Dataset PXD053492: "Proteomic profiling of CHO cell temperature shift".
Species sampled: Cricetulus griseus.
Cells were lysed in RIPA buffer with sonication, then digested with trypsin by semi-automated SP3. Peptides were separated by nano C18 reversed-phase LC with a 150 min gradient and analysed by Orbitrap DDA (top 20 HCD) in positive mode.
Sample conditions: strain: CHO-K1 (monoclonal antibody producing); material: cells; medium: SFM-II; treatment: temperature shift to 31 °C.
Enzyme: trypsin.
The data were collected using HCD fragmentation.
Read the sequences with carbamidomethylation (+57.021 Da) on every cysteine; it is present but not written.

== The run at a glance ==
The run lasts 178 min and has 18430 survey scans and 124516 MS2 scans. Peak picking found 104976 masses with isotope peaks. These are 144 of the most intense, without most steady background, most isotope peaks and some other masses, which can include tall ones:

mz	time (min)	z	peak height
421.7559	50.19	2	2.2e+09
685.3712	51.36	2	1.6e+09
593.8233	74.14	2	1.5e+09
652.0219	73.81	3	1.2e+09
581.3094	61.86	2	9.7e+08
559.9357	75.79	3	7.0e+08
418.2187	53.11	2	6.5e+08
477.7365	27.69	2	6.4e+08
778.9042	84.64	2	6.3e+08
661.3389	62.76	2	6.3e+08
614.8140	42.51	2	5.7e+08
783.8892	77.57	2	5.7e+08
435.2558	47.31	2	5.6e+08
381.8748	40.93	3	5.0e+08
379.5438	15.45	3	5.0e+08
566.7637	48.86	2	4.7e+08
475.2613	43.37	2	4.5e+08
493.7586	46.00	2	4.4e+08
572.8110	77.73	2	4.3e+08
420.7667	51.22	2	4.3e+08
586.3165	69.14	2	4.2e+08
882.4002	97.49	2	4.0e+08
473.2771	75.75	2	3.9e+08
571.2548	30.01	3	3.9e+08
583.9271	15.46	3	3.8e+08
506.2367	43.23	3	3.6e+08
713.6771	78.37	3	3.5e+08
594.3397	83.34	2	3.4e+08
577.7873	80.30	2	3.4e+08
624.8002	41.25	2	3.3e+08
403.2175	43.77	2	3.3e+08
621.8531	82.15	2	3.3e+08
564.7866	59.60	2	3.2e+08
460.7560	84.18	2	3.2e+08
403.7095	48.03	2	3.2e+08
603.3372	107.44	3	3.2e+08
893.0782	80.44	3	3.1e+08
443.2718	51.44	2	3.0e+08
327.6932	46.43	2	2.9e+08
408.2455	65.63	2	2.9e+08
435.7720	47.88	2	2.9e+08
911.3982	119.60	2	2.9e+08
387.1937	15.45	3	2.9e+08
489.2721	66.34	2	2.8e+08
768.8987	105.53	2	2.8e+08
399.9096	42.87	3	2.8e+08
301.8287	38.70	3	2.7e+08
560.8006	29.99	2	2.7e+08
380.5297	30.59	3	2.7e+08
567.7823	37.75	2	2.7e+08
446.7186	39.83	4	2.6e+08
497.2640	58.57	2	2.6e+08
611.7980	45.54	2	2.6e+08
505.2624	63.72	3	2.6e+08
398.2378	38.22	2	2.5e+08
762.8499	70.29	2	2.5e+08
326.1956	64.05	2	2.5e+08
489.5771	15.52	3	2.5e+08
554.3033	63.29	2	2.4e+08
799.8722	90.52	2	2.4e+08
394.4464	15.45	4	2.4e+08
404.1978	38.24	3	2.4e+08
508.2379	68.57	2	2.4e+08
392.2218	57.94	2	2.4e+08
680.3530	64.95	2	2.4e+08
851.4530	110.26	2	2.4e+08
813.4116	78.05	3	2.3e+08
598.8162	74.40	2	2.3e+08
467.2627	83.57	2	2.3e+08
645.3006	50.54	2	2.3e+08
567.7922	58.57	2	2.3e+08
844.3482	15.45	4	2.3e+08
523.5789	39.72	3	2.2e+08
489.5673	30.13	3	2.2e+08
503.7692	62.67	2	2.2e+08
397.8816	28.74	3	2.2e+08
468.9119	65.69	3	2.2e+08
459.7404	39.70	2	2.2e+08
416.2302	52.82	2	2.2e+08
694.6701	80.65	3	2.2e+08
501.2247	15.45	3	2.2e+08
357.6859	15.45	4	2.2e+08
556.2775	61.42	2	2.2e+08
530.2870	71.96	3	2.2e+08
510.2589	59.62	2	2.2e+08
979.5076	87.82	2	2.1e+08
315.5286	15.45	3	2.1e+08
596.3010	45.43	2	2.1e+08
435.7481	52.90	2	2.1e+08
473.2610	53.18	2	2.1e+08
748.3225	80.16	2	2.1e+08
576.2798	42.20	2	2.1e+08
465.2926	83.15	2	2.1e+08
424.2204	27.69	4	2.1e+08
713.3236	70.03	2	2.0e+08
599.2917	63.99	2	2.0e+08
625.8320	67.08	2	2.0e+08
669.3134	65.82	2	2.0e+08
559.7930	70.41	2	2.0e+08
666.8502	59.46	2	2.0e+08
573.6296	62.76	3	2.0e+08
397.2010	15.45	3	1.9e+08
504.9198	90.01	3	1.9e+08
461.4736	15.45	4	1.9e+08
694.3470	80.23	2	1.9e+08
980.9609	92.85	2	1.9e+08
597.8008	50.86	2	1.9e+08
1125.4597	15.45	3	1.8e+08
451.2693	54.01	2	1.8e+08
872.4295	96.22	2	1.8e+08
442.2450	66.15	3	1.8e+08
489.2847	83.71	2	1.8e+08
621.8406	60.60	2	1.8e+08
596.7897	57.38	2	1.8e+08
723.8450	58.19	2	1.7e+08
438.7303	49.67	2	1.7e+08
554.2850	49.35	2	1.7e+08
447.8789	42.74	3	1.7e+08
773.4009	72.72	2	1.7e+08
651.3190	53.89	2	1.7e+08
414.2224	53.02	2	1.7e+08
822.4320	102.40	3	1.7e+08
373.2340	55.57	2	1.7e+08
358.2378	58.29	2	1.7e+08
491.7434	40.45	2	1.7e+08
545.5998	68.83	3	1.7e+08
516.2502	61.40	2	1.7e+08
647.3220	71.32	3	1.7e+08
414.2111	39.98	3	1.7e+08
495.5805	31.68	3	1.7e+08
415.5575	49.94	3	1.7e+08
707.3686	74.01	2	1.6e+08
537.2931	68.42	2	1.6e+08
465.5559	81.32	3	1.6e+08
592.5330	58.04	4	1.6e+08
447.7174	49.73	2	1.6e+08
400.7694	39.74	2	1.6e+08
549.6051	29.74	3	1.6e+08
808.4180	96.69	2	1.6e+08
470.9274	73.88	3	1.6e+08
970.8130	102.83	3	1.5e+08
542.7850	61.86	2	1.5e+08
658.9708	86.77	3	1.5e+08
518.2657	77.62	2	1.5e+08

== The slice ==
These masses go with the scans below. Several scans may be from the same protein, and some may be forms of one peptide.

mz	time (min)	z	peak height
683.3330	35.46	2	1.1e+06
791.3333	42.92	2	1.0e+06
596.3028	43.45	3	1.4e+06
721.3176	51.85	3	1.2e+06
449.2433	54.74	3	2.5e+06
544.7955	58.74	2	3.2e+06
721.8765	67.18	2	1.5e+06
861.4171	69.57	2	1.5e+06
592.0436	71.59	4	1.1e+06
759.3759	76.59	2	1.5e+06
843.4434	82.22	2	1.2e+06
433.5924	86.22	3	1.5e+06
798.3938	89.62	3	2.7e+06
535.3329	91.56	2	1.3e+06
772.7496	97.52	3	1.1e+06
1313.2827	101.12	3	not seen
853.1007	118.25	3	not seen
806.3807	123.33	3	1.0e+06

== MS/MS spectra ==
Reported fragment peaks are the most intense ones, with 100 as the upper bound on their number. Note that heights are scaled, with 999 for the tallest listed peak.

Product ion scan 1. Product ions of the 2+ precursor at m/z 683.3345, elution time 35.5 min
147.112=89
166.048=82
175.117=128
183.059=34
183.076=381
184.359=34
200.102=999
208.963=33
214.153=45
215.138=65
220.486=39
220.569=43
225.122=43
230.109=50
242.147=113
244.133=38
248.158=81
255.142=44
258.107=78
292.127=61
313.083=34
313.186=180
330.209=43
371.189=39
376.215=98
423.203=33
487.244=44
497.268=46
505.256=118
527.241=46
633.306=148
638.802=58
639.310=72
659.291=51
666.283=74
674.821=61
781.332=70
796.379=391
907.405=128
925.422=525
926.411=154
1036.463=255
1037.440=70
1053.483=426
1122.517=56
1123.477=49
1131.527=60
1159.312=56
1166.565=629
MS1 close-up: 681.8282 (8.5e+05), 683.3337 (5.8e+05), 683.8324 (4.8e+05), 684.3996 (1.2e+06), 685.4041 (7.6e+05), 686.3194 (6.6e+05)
What each peak is: b2 = 200.102, y9 = 1166.565, y7 = 925.422, y8 = 1053.483, y6 = 796.379, b2-NH3 = 183.076, y8-NH3 = 1036.463, b3 = 313.186, y5 = 633.306, y7-H2O = 907.405, y4 = 505.256, int QL = 242.147, y3 = 376.215, y1 = 147.112, y2 = 248.158, int QE = 258.107, y10-NH3^2 = 639.310, precursor-NH3^2 = 674.821, int YQ = 292.127, y10-H2O^2 = 638.802, y8^2 = 527.241, int QL-CO = 214.153, y4-H2O = 487.244, int LQE = 371.189
Candidates:
1) AQLQEYQEQTK (confident, 99%)
Protein: Golgin subfamily B member 1 isoform X11 (Golgb1, A0A9J7JGC2)

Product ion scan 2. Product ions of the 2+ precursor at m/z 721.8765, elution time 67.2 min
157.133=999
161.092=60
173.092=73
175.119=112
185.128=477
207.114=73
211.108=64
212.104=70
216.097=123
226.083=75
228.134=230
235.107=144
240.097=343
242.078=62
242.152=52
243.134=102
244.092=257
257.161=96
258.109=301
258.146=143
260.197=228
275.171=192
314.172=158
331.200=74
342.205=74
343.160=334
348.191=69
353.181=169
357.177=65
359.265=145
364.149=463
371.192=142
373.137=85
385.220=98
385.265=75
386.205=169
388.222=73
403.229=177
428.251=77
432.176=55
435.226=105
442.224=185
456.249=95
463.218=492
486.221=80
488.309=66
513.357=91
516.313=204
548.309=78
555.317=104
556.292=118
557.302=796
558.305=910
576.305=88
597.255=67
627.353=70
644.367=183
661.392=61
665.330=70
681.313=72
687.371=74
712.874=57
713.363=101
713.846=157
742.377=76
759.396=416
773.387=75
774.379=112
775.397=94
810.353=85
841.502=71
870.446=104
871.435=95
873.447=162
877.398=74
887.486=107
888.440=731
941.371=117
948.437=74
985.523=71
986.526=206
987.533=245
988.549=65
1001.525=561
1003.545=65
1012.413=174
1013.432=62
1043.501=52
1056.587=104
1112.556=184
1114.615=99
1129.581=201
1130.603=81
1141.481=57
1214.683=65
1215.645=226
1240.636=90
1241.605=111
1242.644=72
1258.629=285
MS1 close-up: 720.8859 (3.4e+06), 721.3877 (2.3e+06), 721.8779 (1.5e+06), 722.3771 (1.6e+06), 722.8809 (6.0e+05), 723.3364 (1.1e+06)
What each peak is: a2 = 157.133, y7 = 888.440, y8 = 1001.525, b2 = 185.128, y6 = 759.396, y10 = 1258.629, y4 = 516.313, y9 = 1129.581, y2 = 275.171, b4 = 442.224, y9-NH3 = 1112.556, y5 = 644.367, y3 = 403.229, y3-NH3 = 386.205, b3 = 314.172, y2-NH3 = 258.146, y6-H2O^2 = 371.192, y9-H2O^2 = 556.292, y10-NH3 = 1241.605, b5 = 555.317, precursor-NH3^2 = 713.363, y3-H2O = 385.220, y2-H2O = 257.161, int EDQ = 373.137, int QLED = 486.221, y6-NH3 = 742.377, y5-NH3 = 627.353, int DQL = 357.177, precursor-H2O^2 = 712.874
Candidates:
1) AIEQLEDQLQQK (confident, 99%)
Protein: Golgin subfamily B member 1 isoform X11 (Golgb1, A0A9J7JGC2)

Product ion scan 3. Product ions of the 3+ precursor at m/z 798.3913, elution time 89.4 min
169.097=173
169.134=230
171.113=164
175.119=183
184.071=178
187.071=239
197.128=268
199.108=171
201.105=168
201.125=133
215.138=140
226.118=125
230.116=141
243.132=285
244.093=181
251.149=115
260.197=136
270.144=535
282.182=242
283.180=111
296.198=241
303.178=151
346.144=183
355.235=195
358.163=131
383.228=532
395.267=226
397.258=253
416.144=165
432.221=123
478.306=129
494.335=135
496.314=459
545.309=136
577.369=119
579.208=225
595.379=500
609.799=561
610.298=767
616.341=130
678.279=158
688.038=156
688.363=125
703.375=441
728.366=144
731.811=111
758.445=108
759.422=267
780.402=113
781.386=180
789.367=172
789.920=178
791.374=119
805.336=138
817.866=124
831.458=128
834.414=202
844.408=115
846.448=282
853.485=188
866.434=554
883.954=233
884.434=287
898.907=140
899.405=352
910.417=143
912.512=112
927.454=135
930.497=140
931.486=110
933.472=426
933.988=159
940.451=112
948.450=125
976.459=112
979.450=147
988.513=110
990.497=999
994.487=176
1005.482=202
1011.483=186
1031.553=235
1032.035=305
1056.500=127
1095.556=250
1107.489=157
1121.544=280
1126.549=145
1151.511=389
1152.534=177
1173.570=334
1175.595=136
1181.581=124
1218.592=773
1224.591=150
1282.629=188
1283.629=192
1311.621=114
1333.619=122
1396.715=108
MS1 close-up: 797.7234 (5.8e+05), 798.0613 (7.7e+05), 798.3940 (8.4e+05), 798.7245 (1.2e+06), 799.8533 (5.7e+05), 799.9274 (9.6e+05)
What each peak is: y7 = 866.434, y6 = 703.375, b2 = 243.132, y9 = 1095.556, y1 = 175.119, b11-NH3 = 1152.534, y8 = 994.487, y2 = 303.178, y10 = 1224.591, b7 = 728.366, b9-NH3 = 910.417, a2 = 215.138, y4 = 545.309, b9 = 927.454, y5 = 616.341, b10 = 1056.500, y3 = 432.221, y17^2 = 976.459
Candidates:
1) LEQASQAQAELETQYSALEQR (confident, 99%)
Protein: Golgin subfamily B member 1 isoform X11 (Golgb1, A0A9J7JGC2)

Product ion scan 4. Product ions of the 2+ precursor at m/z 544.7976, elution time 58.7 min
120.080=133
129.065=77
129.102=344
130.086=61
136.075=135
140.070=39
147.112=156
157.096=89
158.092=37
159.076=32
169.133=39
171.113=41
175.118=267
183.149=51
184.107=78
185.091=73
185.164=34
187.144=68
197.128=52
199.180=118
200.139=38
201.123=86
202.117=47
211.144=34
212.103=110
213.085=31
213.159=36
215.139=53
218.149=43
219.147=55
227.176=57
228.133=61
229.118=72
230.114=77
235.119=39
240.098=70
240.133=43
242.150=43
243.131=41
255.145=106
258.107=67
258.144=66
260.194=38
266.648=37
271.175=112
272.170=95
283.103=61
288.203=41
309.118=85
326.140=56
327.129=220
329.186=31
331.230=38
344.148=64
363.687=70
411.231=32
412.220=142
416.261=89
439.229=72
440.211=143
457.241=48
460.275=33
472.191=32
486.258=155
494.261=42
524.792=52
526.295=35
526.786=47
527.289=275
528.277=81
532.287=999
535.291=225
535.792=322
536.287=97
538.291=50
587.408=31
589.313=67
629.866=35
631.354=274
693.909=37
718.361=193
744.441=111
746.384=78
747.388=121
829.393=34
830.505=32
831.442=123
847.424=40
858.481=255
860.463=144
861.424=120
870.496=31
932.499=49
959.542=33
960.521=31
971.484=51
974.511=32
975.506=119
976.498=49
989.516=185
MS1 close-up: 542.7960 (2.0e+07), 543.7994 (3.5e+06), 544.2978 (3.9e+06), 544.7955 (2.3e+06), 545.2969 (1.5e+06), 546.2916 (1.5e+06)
What each peak is: a2 = 129.102, precursor-H2O^2 = 535.792, y6 = 718.361, y9 = 989.516, y1 = 147.112, y9-H2O^2 = 486.258, y7 = 831.442, b2 = 157.096, y2-NH3 = 201.123, y5 = 589.313, b3 = 258.144, y1-NH3 = 130.086, y8 = 932.499, y2 = 218.149, b3-H2O = 240.133, y3 = 331.230, y2-H2O = 200.139, y4 = 460.275
Candidates:
1) VGTLEEELAK (probable, 90%)
Protein: Golgin subfamily B member 1 isoform X11 (Golgb1, A0A9J7JGC2)

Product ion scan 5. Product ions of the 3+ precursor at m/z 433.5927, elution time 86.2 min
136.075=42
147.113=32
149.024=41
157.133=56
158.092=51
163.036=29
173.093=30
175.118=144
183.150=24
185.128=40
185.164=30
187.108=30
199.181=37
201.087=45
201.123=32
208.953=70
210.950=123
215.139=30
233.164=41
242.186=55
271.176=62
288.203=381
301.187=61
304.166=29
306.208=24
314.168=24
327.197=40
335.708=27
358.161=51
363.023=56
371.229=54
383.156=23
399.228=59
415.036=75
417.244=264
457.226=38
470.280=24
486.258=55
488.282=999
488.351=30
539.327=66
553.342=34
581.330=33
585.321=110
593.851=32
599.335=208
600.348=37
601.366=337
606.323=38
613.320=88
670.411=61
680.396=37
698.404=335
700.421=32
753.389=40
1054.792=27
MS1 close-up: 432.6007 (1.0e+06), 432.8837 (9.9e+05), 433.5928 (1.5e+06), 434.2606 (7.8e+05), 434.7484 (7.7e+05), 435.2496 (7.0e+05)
What each peak is: y4 = 488.282, y2 = 288.203, y5 = 601.366, b6 = 698.404, y3 = 417.244, b5 = 599.335, y1 = 175.118, y2-NH3 = 271.176, y5^2 = 301.187, a6 = 670.411, int LA-CO = 157.133, int KELD = 486.258, b2 = 242.186, b3 = 371.229, y1-NH3 = 158.092, int ELD = 358.161, int AE = 201.087, int LA = 185.128, int ELDV = 457.226, b6-H2O = 680.396, b5-H2O = 581.330, int AE-CO = 173.093, int LAE = 314.168
Candidates:
1) IKELDVLAELR (confident, 99%)
Protein: Golgin subfamily B member 1 isoform X11 (Golgb1, A0A9J7JGC2)

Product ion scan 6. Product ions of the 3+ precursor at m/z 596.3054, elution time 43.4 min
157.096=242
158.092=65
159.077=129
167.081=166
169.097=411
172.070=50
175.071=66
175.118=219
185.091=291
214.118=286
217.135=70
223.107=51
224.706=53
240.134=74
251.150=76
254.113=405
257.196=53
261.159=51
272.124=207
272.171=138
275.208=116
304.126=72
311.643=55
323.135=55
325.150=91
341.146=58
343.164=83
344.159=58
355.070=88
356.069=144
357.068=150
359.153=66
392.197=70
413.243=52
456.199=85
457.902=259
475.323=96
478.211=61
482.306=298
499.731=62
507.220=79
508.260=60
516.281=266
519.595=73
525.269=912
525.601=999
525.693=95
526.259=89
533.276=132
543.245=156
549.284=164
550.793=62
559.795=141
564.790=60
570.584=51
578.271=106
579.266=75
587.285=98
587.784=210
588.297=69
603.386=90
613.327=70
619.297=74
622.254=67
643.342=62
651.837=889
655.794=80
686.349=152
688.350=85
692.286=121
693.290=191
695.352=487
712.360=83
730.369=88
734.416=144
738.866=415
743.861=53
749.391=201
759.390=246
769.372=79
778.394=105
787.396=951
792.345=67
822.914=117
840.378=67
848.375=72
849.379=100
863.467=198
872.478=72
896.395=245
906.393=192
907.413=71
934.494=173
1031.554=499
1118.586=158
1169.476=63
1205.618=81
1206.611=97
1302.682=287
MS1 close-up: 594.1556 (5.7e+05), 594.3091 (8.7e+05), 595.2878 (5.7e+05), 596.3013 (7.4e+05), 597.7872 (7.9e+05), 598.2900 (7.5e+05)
What each peak is: y15^3 M+1 = 525.601, y15^2 = 787.396, y15^3 = 525.269, y12^2 = 651.837, y9 = 1031.554, y13^2 = 695.352, y14^2 = 738.866, int PSS-H2O = 254.113, y12 = 1302.682, b3 = 214.118, y9^2 = 516.281, int PSS = 272.124, y7 = 863.467, y8 = 934.494, y10 = 1118.586, y13-H2O^2 = 686.349, y6 = 734.416, y10^2 = 559.795, y16^2 = 822.914, y2 = 275.208, y15-H2O^2 = 778.394, y4 = 475.323, y5 = 603.386, y11 = 1205.618, int AAP = 240.134, int SSPS = 359.153, y10-H2O^2 = 550.793, y2-H2O = 257.196
Candidates:
1) AAAPSSPSSPAEMQSLKK (confident, 99%)
Protein: Golgin subfamily B member 1 isoform X11 (Golgb1, A0A9J7JGC2)

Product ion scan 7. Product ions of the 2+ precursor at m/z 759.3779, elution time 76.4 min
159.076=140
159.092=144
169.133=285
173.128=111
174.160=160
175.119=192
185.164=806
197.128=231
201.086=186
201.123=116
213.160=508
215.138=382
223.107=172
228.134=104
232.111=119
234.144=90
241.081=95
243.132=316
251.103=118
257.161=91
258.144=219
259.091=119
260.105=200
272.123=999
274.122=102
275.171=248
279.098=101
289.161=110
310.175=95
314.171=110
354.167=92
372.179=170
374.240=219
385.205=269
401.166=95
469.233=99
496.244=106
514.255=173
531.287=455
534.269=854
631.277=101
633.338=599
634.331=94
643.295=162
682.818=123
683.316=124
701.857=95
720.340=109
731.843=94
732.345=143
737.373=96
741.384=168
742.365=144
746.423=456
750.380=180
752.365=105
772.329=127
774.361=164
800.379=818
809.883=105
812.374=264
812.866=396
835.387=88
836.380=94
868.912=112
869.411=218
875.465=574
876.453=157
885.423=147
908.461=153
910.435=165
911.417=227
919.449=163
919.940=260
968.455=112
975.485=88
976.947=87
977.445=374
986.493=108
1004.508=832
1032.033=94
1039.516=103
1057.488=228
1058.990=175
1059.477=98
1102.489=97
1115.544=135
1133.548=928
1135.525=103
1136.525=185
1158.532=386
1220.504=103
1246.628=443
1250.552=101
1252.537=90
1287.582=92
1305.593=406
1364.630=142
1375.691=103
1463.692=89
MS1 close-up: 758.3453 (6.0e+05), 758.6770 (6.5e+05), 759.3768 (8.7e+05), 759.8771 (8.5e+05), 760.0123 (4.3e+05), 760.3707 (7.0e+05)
What each peak is: b3 = 272.123, y9 = 1133.548, y4 = 534.269, y8 = 1004.508, y5 = 633.338, y7 = 875.465, y6 = 746.423, y10 = 1246.628, b4 = 385.205, y2 = 275.171, y3 = 374.240, y2-NH3 = 258.144, precursor-H2O^2 = 750.380, b5 = 514.255, int ELE = 372.179, b6 = 643.295, b8 = 885.423, y9-H2O = 1115.544, b7 = 772.329, int AEL = 314.171, y8-H2O = 986.493, b5-H2O = 496.244, y11 = 1375.691, int ELE-H2O = 354.167, y2-H2O = 257.161
Candidates:
1) AAELEEELVCVQK (confident, 99%)
Protein: Golgin subfamily B member 1 isoform X11 (Golgb1, A0A9J7JGC2)

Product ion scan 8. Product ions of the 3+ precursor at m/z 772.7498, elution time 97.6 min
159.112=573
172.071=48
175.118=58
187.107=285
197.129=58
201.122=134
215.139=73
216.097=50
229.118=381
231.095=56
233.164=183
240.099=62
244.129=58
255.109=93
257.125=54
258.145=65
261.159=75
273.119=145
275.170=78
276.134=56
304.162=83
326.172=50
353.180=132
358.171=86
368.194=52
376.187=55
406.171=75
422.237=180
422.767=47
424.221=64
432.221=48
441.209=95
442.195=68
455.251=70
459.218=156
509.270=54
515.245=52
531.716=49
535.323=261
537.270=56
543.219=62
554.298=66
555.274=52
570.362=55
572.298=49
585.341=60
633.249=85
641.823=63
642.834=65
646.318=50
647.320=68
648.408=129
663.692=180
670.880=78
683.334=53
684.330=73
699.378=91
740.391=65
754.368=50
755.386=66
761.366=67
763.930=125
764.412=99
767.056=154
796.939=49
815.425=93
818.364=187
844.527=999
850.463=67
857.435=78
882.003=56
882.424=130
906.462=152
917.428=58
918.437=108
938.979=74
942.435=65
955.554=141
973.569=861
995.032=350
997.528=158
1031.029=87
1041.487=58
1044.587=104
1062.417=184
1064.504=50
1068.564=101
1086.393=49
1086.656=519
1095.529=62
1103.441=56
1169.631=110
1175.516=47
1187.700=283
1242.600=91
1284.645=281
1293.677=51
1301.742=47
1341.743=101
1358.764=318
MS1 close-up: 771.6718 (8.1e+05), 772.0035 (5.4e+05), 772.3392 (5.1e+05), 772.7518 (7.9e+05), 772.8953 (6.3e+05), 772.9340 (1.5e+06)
What each peak is: b2 = 229.118, y19^2 = 995.032, y19^3 = 663.692, y8 = 906.462, a2 = 201.122, y14^2 = 740.391, y1 = 175.118, y9-NH3^2 = 509.270, y12 = 1293.677, y15^2 = 796.939
Candidates:
1) VEVPEGILSVTSAKPGISETFR (probable, 90%)
Protein: Golgin subfamily B member 1 isoform X11 (Golgb1, A0A9J7JGC2)
Likely co-fragmented peptide: SVGNTIEPVILFQK [z=2] - b2 = 187.107, b3 = 244.129, y2 = 275.170, b4 = 358.171, y3 = 422.237, b5 = 459.218, y4 = 535.323, y5 = 648.408, y7 = 844.527, y8 = 973.569, y9 = 1086.656, y10 = 1187.700, y11 = 1301.742, y12 = 1358.764

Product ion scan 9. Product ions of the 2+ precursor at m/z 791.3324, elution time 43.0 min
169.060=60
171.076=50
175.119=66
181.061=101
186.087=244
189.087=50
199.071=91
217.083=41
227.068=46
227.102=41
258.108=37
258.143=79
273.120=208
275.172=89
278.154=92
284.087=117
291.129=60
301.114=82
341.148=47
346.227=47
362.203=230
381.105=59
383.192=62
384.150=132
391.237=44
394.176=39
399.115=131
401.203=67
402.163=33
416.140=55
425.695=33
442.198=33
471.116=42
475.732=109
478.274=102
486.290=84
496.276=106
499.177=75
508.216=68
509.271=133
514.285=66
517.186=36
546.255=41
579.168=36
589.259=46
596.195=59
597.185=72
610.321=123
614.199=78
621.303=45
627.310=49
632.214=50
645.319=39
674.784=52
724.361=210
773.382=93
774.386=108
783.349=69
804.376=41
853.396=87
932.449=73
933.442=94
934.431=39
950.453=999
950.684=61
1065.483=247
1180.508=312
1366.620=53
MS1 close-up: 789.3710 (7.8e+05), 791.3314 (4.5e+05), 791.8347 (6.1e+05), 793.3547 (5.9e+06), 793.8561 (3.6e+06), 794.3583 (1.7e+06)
What each peak is: y8 = 950.453, y10 = 1180.508, y9 = 1065.483, int GQ = 186.087, y3 = 362.203, y6 = 724.361, int SGQ = 273.120, y4 = 509.271, b4-H2O = 384.150, y5 = 610.321, y8^2 = 475.732, b2-H2O = 199.071, y2 = 275.172, y7 = 853.396, int GQD = 301.114, y2-NH3 = 258.143, b6-H2O = 614.199, b5-H2O = 499.177, y8-H2O = 932.449, int GQDD = 416.140, y12-NH3^2 = 674.784, a2 = 189.087, b6 = 632.214, int PENTF = 589.259, int PE = 227.102, b2 = 217.083, b5 = 517.186, b4 = 402.163
Candidates:
1) ESGQDDPENTFSQK (confident, 99%)
Protein: a variant or close relative of Golgin subfamily B member 1 isoform X11 (Golgb1, A0A9J7JGC2)

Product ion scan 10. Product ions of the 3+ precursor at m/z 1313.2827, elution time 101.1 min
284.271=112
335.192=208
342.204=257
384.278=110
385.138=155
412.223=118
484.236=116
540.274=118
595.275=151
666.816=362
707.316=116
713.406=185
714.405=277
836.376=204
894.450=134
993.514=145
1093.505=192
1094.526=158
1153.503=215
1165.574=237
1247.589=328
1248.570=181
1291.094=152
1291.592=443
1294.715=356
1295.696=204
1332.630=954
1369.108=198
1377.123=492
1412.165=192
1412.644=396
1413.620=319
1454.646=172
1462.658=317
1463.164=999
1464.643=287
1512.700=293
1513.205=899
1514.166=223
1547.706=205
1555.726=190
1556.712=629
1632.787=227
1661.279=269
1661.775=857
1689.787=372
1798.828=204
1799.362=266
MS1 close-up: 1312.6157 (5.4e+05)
What each peak is: y27^2 = 1463.164, y12 = 1332.630, y28^2 M+1 = 1513.205, y31^2 M+1 = 1661.775, y25^2 = 1377.123, y23^2 M+1 = 1291.592, y26^2 = 1412.644, y32^2 = 1689.787, y12^2 = 666.816, y22^2 = 1247.589, y28^2 = 1512.700, y31^2 = 1661.279, b3 = 342.204, y15 = 1632.787, y3 = 335.192, y29-NH3^2 = 1547.706, y7 = 836.376, y9 = 1093.505, y27-NH3^2 = 1454.646, y23^2 = 1291.094, b10-H2O = 993.514, b9-H2O = 894.450, b5-H2O = 540.274, y6 = 707.316
Candidates:
1) VLESEGPLSVTAGDSPFMLN(deam)EESNVPAAEKEEQDSTK picked at isotope +2 (likely, 75%)
2) VLESEGPLSVTAGDSPFMLNEESN(deam)VPAAEKEEQDSTK picked at isotope +2 (unlikely, 15%)
Protein: a variant or close relative of Golgin subfamily B member 1 isoform X11 (Golgb1, A0A9J7JGC2)

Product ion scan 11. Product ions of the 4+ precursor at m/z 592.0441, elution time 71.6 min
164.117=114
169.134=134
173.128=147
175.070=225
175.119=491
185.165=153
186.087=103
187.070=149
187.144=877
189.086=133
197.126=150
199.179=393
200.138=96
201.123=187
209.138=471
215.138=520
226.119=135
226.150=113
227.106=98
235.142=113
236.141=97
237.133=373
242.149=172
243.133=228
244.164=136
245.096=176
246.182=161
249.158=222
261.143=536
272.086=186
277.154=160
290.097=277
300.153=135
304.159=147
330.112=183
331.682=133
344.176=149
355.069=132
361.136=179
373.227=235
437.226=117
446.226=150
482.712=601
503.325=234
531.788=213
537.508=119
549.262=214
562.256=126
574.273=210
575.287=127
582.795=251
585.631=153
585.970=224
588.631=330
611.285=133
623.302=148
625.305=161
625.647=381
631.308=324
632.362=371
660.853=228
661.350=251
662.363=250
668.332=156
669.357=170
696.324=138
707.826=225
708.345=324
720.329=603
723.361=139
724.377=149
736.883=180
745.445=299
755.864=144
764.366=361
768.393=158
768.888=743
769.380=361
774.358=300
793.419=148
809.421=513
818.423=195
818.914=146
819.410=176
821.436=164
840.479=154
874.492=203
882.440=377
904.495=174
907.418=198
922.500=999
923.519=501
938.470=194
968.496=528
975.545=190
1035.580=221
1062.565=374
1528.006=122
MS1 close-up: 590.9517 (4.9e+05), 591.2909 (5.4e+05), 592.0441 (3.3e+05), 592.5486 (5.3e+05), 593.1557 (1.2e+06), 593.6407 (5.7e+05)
What each peak is: y1 = 175.119, y15^2 = 882.440, y9 = 1062.565, y5 = 632.362, y15^3 = 588.631, y16^3 = 631.308, y6 = 745.445, b3 = 290.097, y6^2 = 373.227, y4 = 503.325, b2 = 175.070, y6^3 = 249.158, y9^2 = 531.788, y7 = 874.492, y8 = 975.545, b3-H2O = 272.086, b4 = 361.136, y11^2 = 668.332, y12-H2O^2 = 723.361, y3-NH3^2 = 200.138
Candidates:
1) SSDALQGDKQCLSTELESLKR (confident, 99%)
Protein: Golgin subfamily B member 1 isoform X11 (Golgb1, A0A9J7JGC2)

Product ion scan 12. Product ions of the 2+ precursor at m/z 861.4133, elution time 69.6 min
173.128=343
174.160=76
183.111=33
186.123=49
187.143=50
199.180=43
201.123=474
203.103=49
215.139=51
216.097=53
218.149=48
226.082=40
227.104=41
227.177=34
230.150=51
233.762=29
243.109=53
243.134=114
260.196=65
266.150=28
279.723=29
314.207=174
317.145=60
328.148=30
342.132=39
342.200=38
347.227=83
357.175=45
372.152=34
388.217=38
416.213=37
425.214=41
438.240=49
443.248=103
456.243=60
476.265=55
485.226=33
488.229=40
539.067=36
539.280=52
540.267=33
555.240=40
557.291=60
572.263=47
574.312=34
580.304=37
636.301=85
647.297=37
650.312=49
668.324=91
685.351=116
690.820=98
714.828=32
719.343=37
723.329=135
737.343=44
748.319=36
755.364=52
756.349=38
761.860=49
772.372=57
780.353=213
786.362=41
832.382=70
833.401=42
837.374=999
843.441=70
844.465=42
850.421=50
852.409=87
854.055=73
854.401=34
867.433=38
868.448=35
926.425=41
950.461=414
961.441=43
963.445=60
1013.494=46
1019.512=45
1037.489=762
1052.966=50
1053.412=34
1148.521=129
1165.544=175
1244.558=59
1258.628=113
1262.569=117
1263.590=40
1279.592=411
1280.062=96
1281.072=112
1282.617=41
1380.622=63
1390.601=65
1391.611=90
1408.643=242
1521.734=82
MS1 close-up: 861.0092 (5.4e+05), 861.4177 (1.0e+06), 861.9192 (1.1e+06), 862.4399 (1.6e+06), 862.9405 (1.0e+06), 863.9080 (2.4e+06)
What each peak is: y8 = 837.374, y10 = 1037.489, b2 = 201.123, y9 = 950.461, y12 = 1279.592, a2 = 173.128, y13 = 1408.643, y7 = 780.353, y11 = 1165.544, b3 = 314.207, y6 = 723.329, y11-NH3 = 1148.521, y12-NH3 = 1262.569, b6 = 685.351, int LE = 243.134, b4 = 443.248, b6-NH3 = 668.324, y13-NH3 = 1391.611, precursor-H2O^2 = 852.409, y5 = 636.301, y3 = 347.227, y2 = 260.196, b5 = 557.291, b7 = 772.372, y4 = 476.265, int NQ = 243.109, int QS = 216.097, b5-H2O = 539.280, int LE-CO = 215.139, int LEN = 357.175, int LL-CO = 199.180, int ENQ = 372.152, int LL = 227.177, b2-H2O = 183.111, b5-NH3 = 540.267
Candidates:
1) SLLENQSLGGSCESLK (probable, 90%)
Protein: Golgin subfamily B member 1 isoform X11 (Golgb1, A0A9J7JGC2)

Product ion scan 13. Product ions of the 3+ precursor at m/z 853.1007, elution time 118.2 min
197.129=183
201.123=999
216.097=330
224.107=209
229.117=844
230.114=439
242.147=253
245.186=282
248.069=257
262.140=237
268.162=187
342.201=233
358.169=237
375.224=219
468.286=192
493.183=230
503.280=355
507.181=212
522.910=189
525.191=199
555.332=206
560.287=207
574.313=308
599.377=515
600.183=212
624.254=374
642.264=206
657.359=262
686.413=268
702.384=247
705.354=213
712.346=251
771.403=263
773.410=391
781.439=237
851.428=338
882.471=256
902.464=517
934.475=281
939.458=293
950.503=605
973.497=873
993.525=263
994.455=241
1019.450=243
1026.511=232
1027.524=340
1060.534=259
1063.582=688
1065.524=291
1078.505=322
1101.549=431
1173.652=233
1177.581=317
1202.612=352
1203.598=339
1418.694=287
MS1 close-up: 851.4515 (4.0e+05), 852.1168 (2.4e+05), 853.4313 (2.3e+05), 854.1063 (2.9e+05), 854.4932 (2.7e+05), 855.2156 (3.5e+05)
What each peak is: y9 = 973.497, y8 = 902.464, y10 = 1101.549, y7 = 773.410, y4 = 503.280, y11 = 1202.612, b9 = 1027.524, y5 = 574.313, b8-NH3 = 882.471, int QTQ = 358.169, y2 = 262.140, y3 = 375.224
Candidates:
1) ELINSLQTQLSQTQAEQAAQLDK (probable, 90%)
Protein: a variant or close relative of Golgin subfamily B member 1 isoform X11 (Golgb1, A0A9J7JGC2)

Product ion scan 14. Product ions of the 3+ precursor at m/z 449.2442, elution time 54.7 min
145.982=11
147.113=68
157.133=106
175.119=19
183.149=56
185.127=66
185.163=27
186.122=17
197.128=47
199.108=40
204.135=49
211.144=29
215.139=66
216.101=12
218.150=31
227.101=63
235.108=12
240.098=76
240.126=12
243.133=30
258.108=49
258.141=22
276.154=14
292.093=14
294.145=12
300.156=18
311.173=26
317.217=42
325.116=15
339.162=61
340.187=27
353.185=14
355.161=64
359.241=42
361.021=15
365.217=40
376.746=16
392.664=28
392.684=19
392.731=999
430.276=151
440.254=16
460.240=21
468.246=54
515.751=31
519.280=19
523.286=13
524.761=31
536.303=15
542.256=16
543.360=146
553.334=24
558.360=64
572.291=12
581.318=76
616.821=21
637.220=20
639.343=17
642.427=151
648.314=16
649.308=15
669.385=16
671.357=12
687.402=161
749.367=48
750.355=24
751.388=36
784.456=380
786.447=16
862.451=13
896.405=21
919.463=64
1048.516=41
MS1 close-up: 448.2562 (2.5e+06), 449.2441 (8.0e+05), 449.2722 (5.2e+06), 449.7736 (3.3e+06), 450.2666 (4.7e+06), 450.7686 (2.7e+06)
What each peak is: a2 = 157.133, y1 = 147.113, b2 = 185.127, y6 = 749.367, y9 = 1048.516, y9^2 = 524.761, y9-H2O^2 = 515.751, y2-H2O = 258.141, y11^2 = 616.821, y8^2 = 460.240, y4 = 519.280, y5 = 648.314, y2 = 276.154, y7 = 862.451
Candidates:
1) LALEGLTEDKEK (probable, 90%)
Protein: Golgin subfamily B member 1 isoform X11 (Golgb1, A0A9J7JGC2)

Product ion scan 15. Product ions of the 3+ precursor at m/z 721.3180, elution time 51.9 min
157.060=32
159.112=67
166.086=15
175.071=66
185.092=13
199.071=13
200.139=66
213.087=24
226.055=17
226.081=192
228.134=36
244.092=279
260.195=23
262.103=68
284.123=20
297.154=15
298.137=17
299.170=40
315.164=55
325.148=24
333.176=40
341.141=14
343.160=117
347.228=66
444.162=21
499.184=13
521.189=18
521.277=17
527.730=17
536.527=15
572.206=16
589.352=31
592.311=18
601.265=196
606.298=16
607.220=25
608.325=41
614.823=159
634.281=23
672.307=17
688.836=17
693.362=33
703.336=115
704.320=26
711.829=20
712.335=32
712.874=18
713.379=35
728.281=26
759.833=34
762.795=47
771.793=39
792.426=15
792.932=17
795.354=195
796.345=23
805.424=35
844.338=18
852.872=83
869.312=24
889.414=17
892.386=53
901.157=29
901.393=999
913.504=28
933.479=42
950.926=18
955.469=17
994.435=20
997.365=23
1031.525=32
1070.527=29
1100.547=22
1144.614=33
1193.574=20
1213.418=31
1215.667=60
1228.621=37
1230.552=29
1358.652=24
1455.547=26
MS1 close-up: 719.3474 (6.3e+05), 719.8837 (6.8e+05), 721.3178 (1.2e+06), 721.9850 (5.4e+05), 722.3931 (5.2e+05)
What each peak is: y15^2 = 901.393, b3-H2O = 244.092, y13^2 = 795.354, b4-H2O = 343.160, y14^2 = 852.872, b3 = 262.103, b2 = 175.071, y3 = 347.228, y15-H2O^2 = 892.386, y8 = 933.479, y7 = 805.424, y12^2 = 759.833, b2-H2O = 157.060, y5 = 589.352, y9 = 1070.527, int PD = 213.087, y11 = 1358.652, y2 = 260.195, int PDA = 284.123, y17^2 = 994.435, y16^2 = 950.926, int PD-CO = 185.092
Candidates:
1) SSSVPDACQCHQSELESLK (confident, 99%)
Protein: Golgin subfamily B member 1 isoform X11 (Golgb1, A0A9J7JGC2)

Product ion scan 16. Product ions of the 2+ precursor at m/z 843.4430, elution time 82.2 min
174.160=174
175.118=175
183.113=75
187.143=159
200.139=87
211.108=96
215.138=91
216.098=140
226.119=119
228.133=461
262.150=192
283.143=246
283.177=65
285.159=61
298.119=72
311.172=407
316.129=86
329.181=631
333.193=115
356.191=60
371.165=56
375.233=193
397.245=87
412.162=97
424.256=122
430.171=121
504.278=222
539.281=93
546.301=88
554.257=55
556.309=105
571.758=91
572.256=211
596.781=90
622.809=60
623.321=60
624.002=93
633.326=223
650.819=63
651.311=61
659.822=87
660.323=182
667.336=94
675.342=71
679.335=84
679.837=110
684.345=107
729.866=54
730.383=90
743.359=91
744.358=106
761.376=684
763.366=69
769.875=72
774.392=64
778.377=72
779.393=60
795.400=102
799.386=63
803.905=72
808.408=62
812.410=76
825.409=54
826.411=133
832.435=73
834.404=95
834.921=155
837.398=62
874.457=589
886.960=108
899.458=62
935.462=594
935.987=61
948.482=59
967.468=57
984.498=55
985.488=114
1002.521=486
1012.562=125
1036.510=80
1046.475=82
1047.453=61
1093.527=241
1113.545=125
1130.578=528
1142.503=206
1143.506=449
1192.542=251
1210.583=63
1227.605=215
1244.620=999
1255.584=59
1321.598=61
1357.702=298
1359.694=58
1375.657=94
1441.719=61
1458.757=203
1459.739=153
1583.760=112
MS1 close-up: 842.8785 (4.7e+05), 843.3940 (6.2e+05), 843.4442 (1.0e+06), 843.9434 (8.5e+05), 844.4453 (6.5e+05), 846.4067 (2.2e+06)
What each peak is: y10 = 1244.620, y6 = 761.376, b3 = 329.181, y7 = 874.457, y9 = 1130.578, y8 = 1002.521, b2 = 228.133, b3-H2O = 311.172, y11 = 1357.702, y5 = 633.326, y4 = 504.278, y10-NH3 = 1227.605, y12 = 1458.757, y3 = 375.233, y2 = 262.150, y1 = 175.118, int TL-CO = 187.143, precursor-NH3^2 = 834.921, int NT = 216.098, y9-NH3 = 1113.545, b4-H2O = 424.256, y8-NH3 = 985.488, y6-NH3 = 744.358, b5 = 556.309, b7-NH3 = 795.400, b2-NH3 = 211.108, b6-NH3 = 667.336, b5-NH3 = 539.281, y6-H2O = 743.359, int TL = 215.138, a2 = 200.139, y12-NH3 = 1441.719, y10^2 = 622.809, int LNQ = 356.191, int NQQ = 371.165, y8-H2O = 984.498
Candidates:
1) INTLNQQIQEELSR (confident, 99%)
Protein: Golgin subfamily B member 1 isoform X11 (Golgb1, A0A9J7JGC2)
Likely co-fragmented peptide: FYGPQGTPYEGGVWK [z=2] - y2 = 333.193, y5 = 546.301, y6 = 675.342, y8 = 935.462, y9 = 1036.510, y10 = 1093.527, y13 = 1375.657

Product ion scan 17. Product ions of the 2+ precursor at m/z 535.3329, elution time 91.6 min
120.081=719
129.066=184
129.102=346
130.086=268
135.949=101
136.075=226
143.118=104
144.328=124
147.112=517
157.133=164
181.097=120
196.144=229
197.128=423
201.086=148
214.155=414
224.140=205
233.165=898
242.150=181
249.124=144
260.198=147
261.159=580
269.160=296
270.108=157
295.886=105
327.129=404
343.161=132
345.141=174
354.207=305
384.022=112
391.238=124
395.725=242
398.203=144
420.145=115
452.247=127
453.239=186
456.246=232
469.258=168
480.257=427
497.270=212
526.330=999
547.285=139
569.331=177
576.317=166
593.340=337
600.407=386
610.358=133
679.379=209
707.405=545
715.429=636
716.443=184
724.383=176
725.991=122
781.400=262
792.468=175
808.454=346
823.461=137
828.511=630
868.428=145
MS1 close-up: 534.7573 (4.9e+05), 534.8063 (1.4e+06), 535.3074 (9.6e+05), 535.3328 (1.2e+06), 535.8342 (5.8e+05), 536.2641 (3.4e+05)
What each peak is: precursor-H2O^2 = 526.330, y6 = 715.429, y7 = 828.511, y1 = 147.112, a2 = 214.155, y5 = 600.407, y1-H2O = 129.102, y1-NH3 = 130.086, int LDVQ = 456.246, b6-H2O = 679.379, b2-H2O = 224.140, b4-NH3 = 453.239, b2 = 242.150, b5 = 569.331, b7-H2O = 792.468, y2 = 260.198, int DVQ = 343.161, b4-H2O = 452.247
Candidates:
1) QLLDVQLLK (confident, 99%)
Protein: Golgin subfamily B member 1 isoform X11 (Golgb1, A0A9J7JGC2)

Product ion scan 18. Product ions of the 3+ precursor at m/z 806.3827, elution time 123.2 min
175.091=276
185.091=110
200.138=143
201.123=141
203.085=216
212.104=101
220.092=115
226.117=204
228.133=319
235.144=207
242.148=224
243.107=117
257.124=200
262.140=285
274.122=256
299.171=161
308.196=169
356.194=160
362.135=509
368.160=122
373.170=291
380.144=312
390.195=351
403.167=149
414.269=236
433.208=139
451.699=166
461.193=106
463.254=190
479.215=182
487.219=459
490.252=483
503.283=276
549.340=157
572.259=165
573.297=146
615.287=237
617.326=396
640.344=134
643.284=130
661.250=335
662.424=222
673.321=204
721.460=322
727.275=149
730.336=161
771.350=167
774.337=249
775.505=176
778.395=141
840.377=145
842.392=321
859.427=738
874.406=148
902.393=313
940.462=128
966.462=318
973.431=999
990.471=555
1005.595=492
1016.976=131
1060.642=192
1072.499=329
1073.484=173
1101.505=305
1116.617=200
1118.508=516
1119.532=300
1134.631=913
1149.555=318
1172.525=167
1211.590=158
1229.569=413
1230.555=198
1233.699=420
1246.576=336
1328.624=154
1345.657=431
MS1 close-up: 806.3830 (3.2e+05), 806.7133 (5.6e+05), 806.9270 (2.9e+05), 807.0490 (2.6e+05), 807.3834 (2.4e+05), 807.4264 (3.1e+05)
What each peak is: b9 = 973.431, y7 = 859.427, y8 = 990.471, y8-NH3^2 = 487.219, y11 = 1345.657, y10-NH3 = 1229.569, y5 = 617.326, y3 = 390.195, y10 = 1246.576, b6 = 661.250, b10 = 1072.499, y7-NH3 = 842.392, int VQ = 228.133, b8 = 902.393, y9-NH3 = 1101.505, y3-NH3 = 373.170, y2 = 262.140, a2 = 175.091, y4 = 503.283, b3 = 274.122, b7 = 774.337, y10-NH3^2 = 615.287, int LQ = 242.148, b2 = 203.085, int QQ = 257.124, int QAV = 299.171, int VQQ = 356.194, y11-NH3 = 1328.624, b4 = 403.167, int VQ-CO = 200.138, int NQ = 243.107
Candidates:
1) MAAEEELQAVVQQMNQNLQDK (confident, 99%)
Protein: Golgin subfamily B member 1 isoform X11 (Golgb1, A0A9J7JGC2)
Likely co-fragmented peptide: ESYVETELIFALAK [z=2] - b3 = 380.144, b4 = 479.215, y5 = 549.340, y6 = 662.424, y7 = 775.505, y9 = 1005.595, b10 = 1211.590

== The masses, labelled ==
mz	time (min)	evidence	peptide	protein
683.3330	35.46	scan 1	AQLQEYQEQTK	Golgb1
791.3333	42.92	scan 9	ESGQDDPENTFSQK	a variant or close relative of Golgb1
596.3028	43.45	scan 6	AAAPSSPSSPAEMQSLKK	Golgb1
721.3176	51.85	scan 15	SSSVPDACQCHQSELESLK	Golgb1
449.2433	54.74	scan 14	LALEGLTEDKEK	Golgb1
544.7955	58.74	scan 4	VGTLEEELAK	Golgb1
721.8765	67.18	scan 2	AIEQLEDQLQQK	Golgb1
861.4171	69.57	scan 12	SLLENQSLGGSCESLK	Golgb1
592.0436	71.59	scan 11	SSDALQGDKQCLSTELESLKR	Golgb1
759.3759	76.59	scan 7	AAELEEELVCVQK	Golgb1
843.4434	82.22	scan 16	INTLNQQIQEELSR	Golgb1
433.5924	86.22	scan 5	IKELDVLAELR	Golgb1
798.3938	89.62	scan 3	LEQASQAQAELETQYSALEQR	Golgb1
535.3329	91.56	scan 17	QLLDVQLLK	Golgb1
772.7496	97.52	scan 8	VEVPEGILSVTSAKPGISETFR	Golgb1
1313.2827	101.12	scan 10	VLESEGPLSVTAGDSPFMLN(deam)EESNVPAAEKEEQDSTK picked at isotope +2 (uncertain)	a variant or close relative of Golgb1
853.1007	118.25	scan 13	ELINSLQTQLSQTQAEQAAQLDK	a variant or close relative of Golgb1
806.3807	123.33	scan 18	MAAEEELQAVVQQMNQNLQDK	Golgb1

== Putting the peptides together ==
- Scans 1, 2, 3, 4, 5, 6, 7, 8, 9, 10, 11, 12, 13, 14, 15, 16, 17 and 18: 18 peptides of Golgin subfamily B member 1 isoform X11 (Golgb1, A0A9J7JGC2) or of its close relatives.